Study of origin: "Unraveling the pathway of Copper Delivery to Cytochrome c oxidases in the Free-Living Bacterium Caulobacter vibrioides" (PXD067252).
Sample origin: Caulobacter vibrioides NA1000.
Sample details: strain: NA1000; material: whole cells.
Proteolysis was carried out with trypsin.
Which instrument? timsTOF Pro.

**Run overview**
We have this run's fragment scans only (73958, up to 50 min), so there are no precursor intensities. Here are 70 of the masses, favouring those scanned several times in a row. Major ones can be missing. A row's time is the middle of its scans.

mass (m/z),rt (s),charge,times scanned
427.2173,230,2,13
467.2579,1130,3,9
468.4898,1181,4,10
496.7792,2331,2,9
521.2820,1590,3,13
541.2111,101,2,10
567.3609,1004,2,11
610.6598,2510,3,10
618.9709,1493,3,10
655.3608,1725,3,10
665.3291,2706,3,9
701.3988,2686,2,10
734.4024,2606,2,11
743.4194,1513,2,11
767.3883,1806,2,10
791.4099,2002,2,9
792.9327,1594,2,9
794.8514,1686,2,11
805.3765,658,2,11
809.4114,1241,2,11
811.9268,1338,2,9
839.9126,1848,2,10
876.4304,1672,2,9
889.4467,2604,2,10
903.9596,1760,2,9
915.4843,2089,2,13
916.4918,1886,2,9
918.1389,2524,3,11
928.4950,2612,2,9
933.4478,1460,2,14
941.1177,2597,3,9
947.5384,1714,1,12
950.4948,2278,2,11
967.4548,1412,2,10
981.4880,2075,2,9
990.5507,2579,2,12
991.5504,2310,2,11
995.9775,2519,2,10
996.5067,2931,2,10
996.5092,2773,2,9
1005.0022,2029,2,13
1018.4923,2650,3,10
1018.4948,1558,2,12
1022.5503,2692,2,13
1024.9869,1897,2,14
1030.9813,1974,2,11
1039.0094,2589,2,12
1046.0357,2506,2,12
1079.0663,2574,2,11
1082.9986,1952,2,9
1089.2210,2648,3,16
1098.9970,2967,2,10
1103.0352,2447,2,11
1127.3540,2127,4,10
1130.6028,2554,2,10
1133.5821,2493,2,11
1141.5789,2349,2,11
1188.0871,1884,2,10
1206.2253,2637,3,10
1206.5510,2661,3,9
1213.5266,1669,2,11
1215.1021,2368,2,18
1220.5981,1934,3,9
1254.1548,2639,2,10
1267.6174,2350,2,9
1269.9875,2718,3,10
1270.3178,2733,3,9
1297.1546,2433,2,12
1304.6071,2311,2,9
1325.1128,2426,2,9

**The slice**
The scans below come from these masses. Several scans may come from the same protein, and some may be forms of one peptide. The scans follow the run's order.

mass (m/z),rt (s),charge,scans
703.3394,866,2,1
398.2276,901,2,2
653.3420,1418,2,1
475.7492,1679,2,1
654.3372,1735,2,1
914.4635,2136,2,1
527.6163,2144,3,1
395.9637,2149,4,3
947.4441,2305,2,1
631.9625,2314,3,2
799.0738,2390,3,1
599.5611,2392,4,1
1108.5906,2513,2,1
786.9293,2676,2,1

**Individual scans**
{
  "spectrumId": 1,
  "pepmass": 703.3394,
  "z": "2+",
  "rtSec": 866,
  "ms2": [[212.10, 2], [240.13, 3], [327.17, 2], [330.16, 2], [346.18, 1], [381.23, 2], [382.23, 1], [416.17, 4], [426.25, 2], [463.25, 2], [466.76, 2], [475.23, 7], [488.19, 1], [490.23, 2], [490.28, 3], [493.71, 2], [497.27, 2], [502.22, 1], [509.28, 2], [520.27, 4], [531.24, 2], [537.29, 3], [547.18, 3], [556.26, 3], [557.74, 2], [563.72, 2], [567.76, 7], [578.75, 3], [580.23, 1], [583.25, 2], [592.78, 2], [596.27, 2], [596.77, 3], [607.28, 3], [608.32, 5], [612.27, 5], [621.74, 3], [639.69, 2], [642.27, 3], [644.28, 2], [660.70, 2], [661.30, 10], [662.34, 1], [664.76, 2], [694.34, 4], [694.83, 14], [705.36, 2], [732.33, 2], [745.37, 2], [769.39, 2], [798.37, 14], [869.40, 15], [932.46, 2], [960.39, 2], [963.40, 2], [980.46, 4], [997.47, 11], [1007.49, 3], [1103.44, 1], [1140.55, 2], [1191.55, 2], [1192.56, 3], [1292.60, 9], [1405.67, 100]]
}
Proposed peptides:
- ITGHQAHWGQDR, firm, 99%
Protein: 2-hydroxychromene-2-carboxylate isomerase (CCNA_01229, A0A0H3C6V0)
Ion assignments: 1405.67 prec, 869.40 y7, 798.37 y6, 694.83 prec-NH3++, 997.47 y8, 661.30 y5, 1292.60 y11, 567.76 y9++, 475.23 y4, 608.32 b6, 694.34 prec-H2O++, 1192.56 y10 13C, 596.77 y10++ 13C, 607.28 b11-H2O++, 490.23 y8-H2O++, 596.27 y10++, 1191.55 y10, 745.37 b7, 644.28 y5-NH3

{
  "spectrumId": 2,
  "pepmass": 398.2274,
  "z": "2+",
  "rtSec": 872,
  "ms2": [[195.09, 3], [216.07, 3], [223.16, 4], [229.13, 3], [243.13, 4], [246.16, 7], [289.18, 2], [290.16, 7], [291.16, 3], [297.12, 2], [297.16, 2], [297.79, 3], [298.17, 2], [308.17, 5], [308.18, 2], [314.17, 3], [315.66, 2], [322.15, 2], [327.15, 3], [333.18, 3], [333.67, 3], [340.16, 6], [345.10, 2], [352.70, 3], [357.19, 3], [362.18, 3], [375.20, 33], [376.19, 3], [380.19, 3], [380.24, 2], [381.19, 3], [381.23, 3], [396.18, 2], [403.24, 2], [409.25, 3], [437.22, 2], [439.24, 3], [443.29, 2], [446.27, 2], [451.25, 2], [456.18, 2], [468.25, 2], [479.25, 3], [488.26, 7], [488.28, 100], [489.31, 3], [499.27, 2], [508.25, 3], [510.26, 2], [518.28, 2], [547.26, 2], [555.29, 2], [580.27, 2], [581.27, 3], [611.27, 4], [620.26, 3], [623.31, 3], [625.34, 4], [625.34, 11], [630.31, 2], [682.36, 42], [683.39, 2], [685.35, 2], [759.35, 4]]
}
Proposed peptides:
- LGHLEAR, firm, 98%
Protein: 2-hydroxychromene-2-carboxylate isomerase (CCNA_01229, A0A0H3C6V0)
Ion assignments: 488.28 y4, 682.36 y6, 375.20 y3, 625.34 y5, 290.16 b3-H2O, 246.16 y2, 308.17 b3, 243.13 int. LE, 357.19 y3-H2O, 195.09 int. GH, 314.17 int. LEA, 380.19 int. HLE, 229.13 y2-NH3, 362.18 int. HLE-H2O, 403.24 b4-H2O

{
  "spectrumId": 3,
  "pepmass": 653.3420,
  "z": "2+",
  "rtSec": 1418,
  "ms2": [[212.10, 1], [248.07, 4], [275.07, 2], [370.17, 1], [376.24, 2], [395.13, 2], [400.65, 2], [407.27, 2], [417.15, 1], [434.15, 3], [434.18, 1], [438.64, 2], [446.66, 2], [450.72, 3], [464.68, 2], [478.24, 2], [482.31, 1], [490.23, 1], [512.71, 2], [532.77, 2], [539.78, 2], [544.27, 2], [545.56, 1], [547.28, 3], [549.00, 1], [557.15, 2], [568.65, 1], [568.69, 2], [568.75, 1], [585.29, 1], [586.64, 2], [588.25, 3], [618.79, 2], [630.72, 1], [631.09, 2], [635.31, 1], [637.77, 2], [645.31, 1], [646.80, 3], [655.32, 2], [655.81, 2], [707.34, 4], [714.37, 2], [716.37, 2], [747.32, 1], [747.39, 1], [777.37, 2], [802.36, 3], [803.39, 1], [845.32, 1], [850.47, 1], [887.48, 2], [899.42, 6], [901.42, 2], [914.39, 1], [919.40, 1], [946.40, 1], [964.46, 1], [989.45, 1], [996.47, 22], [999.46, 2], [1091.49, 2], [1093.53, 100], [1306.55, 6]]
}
Proposed peptides:
- LVPPPADSAAPDR, good, 90%
Protein: 2-hydroxychromene-2-carboxylate isomerase (CCNA_01229, A0A0H3C6V0)
Ion assignments: 1093.53 y11, 996.47 y10, 899.42 y9, 802.36 y8, 490.23 y10-NH3++, 370.17 y3-NH3

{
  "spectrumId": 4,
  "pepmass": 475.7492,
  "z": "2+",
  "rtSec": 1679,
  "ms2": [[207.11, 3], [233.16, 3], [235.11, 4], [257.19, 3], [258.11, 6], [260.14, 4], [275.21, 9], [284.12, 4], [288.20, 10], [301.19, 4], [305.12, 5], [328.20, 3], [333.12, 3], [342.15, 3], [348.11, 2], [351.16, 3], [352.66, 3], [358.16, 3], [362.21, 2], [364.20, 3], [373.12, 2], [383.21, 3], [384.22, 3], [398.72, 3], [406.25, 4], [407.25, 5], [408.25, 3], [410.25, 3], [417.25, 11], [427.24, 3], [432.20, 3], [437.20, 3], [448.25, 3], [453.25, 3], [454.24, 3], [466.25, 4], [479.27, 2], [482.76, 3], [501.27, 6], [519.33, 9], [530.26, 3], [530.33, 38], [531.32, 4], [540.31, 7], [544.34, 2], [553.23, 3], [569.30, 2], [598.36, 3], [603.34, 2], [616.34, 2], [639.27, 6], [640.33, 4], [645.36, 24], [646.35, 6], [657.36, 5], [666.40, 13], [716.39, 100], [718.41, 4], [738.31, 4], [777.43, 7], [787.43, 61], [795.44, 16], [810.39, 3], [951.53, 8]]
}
Proposed peptides:
- YAADIEIR, firm, 99%
Protein: 2-hydroxychromene-2-carboxylate isomerase (CCNA_01229, A0A0H3C6V0)
Ion assignments: 716.39 y6, 787.43 y7, 530.33 y4, 645.36 y5, 417.25 y3, 288.20 y2, 258.11 int. AAD, 235.11 b2, 207.11 a2, 358.16 int. DIE

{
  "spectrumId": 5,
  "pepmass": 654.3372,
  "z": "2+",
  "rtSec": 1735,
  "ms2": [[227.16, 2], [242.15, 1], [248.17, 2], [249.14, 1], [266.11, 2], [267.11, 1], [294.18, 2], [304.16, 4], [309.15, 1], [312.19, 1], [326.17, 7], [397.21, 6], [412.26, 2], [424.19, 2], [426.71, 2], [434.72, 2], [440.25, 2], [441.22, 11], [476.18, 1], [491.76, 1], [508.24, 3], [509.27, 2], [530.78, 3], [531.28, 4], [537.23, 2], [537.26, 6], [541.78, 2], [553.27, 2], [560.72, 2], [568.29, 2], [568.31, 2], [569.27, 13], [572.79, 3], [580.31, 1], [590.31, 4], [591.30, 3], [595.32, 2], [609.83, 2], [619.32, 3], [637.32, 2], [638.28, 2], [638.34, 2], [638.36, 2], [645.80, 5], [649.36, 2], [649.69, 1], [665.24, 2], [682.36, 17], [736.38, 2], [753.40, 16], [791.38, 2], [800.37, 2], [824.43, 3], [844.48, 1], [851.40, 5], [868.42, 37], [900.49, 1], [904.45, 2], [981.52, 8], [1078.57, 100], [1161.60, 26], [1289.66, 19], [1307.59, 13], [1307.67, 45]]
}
Proposed peptides:
- AGTPIDAIQHER, firm, 99%
Protein: LexA repressor (lexA, Q9A724)
Ion assignments: 1078.57 y9, 1307.67 prec, 868.42 y7, 1161.60 y10-H2O, 682.36 y5, 753.40 y6, 569.27 y4, 441.22 y3, 981.52 y8, 326.17 int. PID, 537.26 b6-H2O, 397.21 int. PIDA, 851.40 y7-NH3, 590.31 y10++, 304.16 y2, 531.28 y9-NH3++, 530.78 y9-H2O++, 294.18 int. TPI-H2O, 424.19 y3-NH3, 440.25 b5, 434.72 y7++, 736.38 y6-NH3, 242.15 int. IQ, 267.11 int. HE, 312.19 int. TPI

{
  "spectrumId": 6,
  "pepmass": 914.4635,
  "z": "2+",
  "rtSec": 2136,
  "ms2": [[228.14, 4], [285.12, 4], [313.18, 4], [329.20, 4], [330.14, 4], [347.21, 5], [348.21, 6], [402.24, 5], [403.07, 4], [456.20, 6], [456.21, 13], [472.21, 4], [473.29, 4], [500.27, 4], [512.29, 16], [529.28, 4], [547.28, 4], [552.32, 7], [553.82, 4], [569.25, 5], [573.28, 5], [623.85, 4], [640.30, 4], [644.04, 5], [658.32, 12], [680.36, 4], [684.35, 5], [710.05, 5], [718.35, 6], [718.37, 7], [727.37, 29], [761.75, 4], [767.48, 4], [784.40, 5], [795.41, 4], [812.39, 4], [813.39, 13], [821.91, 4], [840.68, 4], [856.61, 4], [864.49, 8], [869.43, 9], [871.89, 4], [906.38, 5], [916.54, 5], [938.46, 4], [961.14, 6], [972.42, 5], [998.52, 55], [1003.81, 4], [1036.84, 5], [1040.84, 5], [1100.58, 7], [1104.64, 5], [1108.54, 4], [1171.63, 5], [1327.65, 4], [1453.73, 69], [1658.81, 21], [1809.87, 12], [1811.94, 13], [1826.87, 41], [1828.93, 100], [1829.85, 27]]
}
Proposed peptides:
- GLGFPADATPPTTEAVQR, good, 90%
Protein: 2-hydroxychromene-2-carboxylate isomerase (CCNA_01229, A0A0H3C6V0)
Ion assignments: 1453.73 y14, 998.52 y9, 727.37 y14++, 658.32 b7, 718.37 y14-H2O++, 402.24 y3, 228.14 b3, 640.30 b7-H2O, 473.29 y4, 812.39 b9-H2O

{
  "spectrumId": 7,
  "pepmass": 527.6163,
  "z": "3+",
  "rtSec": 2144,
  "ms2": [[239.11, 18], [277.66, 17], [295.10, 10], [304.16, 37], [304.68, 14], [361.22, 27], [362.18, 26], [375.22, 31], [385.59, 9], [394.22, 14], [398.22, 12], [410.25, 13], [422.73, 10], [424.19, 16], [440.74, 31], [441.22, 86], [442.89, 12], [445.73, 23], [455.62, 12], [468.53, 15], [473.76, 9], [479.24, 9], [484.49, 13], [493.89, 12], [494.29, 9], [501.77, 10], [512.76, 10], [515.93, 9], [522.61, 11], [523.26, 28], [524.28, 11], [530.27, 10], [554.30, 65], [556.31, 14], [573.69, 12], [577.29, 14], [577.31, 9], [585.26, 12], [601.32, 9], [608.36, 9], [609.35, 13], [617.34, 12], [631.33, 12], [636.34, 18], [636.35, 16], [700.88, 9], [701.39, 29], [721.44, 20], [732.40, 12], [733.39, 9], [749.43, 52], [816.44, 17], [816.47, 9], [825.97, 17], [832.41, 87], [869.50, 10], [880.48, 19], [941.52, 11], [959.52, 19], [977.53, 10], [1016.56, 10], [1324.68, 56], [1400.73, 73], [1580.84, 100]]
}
Proposed peptides:
- KQHELLMFIHER, firm, 99%
Protein: LexA repressor (lexA, Q9A724)
Ion assignments: 1580.84 prec, 832.41 y6, 441.22 y3, 554.30 y4, 1324.68 y10, 749.43 b6, 304.16 y2, 375.22 b6++, 440.74 b7++, 523.26 b4, 721.44 a6, 880.48 b7, 277.66 y4++, 636.35 b5, 424.19 y3-NH3, 394.22 b3, 732.40 b6-NH3, 398.22 int. FIH

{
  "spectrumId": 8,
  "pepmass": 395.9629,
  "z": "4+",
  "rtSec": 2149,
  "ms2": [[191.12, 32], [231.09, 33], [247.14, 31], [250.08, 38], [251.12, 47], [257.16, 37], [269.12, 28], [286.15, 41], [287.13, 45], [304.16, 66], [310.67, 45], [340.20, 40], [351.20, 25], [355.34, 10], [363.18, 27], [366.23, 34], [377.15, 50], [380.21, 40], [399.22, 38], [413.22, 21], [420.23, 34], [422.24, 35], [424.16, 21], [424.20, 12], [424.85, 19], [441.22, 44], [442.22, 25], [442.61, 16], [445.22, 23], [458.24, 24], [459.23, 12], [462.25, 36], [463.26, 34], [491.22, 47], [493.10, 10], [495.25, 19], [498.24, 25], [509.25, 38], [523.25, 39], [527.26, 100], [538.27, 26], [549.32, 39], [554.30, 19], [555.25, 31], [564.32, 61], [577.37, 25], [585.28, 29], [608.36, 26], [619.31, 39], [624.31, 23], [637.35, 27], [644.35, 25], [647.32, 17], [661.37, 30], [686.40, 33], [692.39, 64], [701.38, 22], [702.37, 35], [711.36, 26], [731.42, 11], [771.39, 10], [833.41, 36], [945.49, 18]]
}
Same neutral mass as scan 7, at another charge and at about the same time. Shared peaks include that scan's b4, y2, y3 and y4.
Proposed peptides:
- KQHELLMFIHER, firm, 99%
Protein: LexA repressor (lexA, Q9A724)
Ion assignments: 527.26 int. FIHE, 304.16 y2, 287.13 y2-NH3, 441.22 y3, 286.15 y2-H2O, 523.25 b4, 619.31 b5-NH3, 257.16 b2, 366.23 a3, 701.38 y5, 554.30 y4, 945.49 y7, 424.20 y3-NH3, 731.42 b6-H2O

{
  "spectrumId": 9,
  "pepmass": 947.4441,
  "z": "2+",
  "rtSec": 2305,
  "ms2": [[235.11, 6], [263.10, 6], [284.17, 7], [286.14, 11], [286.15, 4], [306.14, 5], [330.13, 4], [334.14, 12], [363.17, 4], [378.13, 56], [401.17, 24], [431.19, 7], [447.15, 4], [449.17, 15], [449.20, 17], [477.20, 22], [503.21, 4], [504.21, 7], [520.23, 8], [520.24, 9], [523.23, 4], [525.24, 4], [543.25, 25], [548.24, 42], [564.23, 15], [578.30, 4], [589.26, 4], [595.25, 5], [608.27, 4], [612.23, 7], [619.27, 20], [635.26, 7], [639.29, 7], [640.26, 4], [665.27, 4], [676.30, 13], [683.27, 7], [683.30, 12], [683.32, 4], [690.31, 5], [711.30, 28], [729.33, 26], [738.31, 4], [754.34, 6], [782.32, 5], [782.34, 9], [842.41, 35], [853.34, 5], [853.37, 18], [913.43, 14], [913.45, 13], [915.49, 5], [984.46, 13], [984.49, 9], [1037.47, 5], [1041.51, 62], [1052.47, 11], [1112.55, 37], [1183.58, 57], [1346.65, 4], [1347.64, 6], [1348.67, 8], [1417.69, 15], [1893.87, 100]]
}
Proposed peptides:
- FDDVAYAAGAALWSGDHK, firm, 99%
Protein: 2-hydroxychromene-2-carboxylate isomerase (CCNA_01229, A0A0H3C6V0)
Ion assignments: 1893.87 prec, 1041.51 y10, 1183.58 y12, 378.13 b3, 548.24 b5, 1112.55 y11, 842.41 y7, 711.30 b6, 729.33 y6, 543.25 y5, 401.17 int. DDVA, 477.20 b4, 853.37 b8, 449.20 a4, 1417.69 y14, 913.45 y8, 683.30 a6, 286.14 int. DVA, 1052.47 b11, 782.34 b7, 520.24 a5, 984.49 y9, 284.17 y2, 263.10 b2, 235.11 a2, 754.34 a7, 525.24 y5-H2O, 1346.65 y13

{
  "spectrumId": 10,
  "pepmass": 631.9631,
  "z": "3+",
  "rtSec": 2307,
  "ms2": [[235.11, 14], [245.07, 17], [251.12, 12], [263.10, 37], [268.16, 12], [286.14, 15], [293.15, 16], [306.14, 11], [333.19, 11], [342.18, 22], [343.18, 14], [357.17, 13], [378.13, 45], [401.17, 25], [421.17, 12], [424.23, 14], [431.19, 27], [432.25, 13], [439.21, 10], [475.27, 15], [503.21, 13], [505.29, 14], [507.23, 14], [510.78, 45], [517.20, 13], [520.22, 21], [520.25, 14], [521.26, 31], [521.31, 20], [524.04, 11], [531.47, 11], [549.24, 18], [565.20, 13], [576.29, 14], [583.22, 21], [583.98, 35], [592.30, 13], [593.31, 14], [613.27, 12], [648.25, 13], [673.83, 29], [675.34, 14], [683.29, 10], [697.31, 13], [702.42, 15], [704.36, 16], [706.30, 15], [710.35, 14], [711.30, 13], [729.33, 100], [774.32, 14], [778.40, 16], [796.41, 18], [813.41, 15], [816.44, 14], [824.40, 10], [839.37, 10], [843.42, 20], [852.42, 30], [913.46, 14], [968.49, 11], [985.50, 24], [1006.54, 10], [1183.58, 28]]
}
The same neutral mass as scan 9, in a different charge state and at about the same time. The peaks in common include scan 9's b2, b3, b6, y6, y8 and y12.
Proposed peptides:
- FDDVAYAAGAALWSGDHK, good, 90%
Protein: 2-hydroxychromene-2-carboxylate isomerase (CCNA_01229, A0A0H3C6V0)
Ion assignments: 729.33 y6, 378.13 b3, 263.10 b2, 521.26 y10++, 673.83 y13++, 1183.58 y12, 235.11 a2, 913.46 y8, 711.30 b6, 592.30 y12++, 306.14 int. AYA, 824.40 y7-H2O

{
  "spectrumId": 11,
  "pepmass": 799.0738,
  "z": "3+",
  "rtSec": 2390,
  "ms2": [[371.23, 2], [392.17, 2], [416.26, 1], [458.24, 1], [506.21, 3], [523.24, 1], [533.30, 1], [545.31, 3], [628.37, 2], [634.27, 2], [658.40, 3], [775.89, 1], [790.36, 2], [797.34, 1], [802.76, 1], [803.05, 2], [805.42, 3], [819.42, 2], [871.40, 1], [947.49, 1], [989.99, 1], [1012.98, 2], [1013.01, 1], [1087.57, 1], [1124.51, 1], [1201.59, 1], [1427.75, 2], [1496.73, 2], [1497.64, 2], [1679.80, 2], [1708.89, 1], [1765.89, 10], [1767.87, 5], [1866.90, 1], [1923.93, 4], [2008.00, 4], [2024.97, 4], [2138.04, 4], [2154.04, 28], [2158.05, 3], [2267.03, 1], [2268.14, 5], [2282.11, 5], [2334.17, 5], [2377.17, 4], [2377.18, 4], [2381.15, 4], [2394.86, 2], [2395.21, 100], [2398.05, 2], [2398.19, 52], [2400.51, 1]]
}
Proposed peptides:
- IKETGVSPSFDEMKEALDLASK, good, 90%
Protein: LexA repressor (lexA, Q9A724)
Ion assignments: 2395.21 prec, 2154.04 y20, 2282.11 y21, 1767.87 y16, 1923.93 y18, 2008.00 y19-NH3, 2024.97 y19, 628.37 b6, 1496.73 y13, 371.23 b3, 1012.98 y19++, 1866.90 y17, 1087.57 y10-H2O, 533.30 y5

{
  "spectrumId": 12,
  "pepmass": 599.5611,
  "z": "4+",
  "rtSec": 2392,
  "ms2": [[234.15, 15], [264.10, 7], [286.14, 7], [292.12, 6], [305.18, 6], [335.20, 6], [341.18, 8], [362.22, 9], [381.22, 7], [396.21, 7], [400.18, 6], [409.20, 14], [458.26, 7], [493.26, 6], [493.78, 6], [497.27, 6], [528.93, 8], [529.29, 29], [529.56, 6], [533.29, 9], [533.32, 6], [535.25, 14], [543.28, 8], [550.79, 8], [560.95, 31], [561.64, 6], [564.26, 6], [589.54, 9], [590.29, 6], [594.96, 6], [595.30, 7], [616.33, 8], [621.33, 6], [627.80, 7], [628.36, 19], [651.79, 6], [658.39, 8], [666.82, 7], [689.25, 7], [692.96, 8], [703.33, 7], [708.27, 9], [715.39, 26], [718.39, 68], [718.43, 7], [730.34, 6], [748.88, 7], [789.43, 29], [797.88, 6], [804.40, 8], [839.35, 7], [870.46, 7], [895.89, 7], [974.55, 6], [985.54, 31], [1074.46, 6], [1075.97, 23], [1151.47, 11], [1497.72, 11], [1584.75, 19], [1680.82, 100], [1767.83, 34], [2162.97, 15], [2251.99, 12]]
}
The same neutral mass as scan 11, in a different charge state and at about the same time. Recurring here: scan 11's b6, y5 and y16.
Proposed peptides:
- IKETGVSPSFDEMKEALDLASK, good, 90%
Protein: LexA repressor (lexA, Q9A724)
Ion assignments: 1680.82 y15, 1767.83 y16, 560.95 y15+++, 529.29 b5, 715.39 b7, 628.36 b6, 234.15 y2, 533.29 y5, 341.18 int. GVSP, 748.88 y13++, 595.30 prec-NH3++++, 666.82 y12-NH3++, 974.55 y9, 305.18 y3

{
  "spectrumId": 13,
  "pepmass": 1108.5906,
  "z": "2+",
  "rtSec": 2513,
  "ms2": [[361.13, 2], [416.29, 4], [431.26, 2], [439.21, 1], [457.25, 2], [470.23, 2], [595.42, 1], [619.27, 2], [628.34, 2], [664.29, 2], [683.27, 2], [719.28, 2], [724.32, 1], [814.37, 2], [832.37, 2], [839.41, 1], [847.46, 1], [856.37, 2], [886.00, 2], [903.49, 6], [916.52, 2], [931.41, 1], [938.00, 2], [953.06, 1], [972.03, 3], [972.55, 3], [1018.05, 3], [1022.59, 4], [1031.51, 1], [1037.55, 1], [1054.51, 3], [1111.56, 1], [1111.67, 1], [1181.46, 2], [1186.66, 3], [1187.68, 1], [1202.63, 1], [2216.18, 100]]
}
Proposed peptides:
- GDTATSGEIVVALVGEEATLKR, good, 90%
Protein: LexA repressor (lexA, Q9A724)
Ion assignments: 416.29 y3, 972.03 y19++, 1186.66 y11, 886.00 y17++, 719.28 b8, 832.37 b9

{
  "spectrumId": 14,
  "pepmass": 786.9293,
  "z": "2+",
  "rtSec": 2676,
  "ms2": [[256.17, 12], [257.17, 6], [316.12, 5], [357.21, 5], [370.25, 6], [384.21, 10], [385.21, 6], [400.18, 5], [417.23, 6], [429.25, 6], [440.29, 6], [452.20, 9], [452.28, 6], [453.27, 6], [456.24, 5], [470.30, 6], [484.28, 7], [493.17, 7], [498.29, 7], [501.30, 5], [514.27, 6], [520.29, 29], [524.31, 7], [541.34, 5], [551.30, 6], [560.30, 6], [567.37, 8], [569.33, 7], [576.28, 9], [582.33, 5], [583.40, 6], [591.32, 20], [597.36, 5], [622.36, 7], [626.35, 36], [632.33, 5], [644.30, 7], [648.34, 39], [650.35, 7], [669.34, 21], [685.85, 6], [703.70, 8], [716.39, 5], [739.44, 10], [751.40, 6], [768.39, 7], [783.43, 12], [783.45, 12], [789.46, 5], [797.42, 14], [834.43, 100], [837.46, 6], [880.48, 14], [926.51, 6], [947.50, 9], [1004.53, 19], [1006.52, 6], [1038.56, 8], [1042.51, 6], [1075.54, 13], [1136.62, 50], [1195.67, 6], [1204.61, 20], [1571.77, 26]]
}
Proposed peptides:
- AALLEAGLWGAPTFR, firm, 99%
Protein: 2-hydroxychromene-2-carboxylate isomerase (CCNA_01229, A0A0H3C6V0)
Ion assignments: 834.43 y7, 648.34 y6, 626.35 b7, 520.29 y4, 591.32 y5, 1204.61 y11, 1004.53 y9, 256.17 b3, 739.44 b8, 947.50 y8, 569.33 b6, 498.29 b5, 650.35 y12-H2O++, 470.30 a5

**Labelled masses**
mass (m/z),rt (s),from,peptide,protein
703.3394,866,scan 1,ITGHQAHWGQDR,2-hydroxychromene-2-carboxylate isomerase (A0A0H3C6V0)
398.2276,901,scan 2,LGHLEAR,2-hydroxychromene-2-carboxylate isomerase (A0A0H3C6V0)
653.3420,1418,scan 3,LVPPPADSAAPDR,2-hydroxychromene-2-carboxylate isomerase (A0A0H3C6V0)
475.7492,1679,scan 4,YAADIEIR,2-hydroxychromene-2-carboxylate isomerase (A0A0H3C6V0)
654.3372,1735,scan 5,AGTPIDAIQHER,lexA
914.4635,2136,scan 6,GLGFPADATPPTTEAVQR,2-hydroxychromene-2-carboxylate isomerase (A0A0H3C6V0)
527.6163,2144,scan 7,KQHELLMFIHER,lexA
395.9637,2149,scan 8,KQHELLMFIHER,lexA
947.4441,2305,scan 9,FDDVAYAAGAALWSGDHK,2-hydroxychromene-2-carboxylate isomerase (A0A0H3C6V0)
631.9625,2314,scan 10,FDDVAYAAGAALWSGDHK,2-hydroxychromene-2-carboxylate isomerase (A0A0H3C6V0)
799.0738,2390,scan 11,IKETGVSPSFDEMKEALDLASK,lexA
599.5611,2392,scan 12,IKETGVSPSFDEMKEALDLASK,lexA
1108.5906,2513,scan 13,GDTATSGEIVVALVGEEATLKR,lexA
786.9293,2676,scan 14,AALLEAGLWGAPTFR,2-hydroxychromene-2-carboxylate isomerase (A0A0H3C6V0)

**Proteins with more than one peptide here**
- Scans 1, 2, 3, 4, 6, 9, 10 and 14: 7 peptides of 2-hydroxychromene-2-carboxylate isomerase (CCNA_01229, A0A0H3C6V0). These scans cover residues 73-93, 112-129, 143-160, 212-218 and 402-428 of its 450 residues.
- Scans 5, 7, 8, 11, 12 and 13: 4 peptides of LexA repressor (lexA, Q9A724). These scans cover residues 5-38, 120-131 and 172-193 of its 234 residues.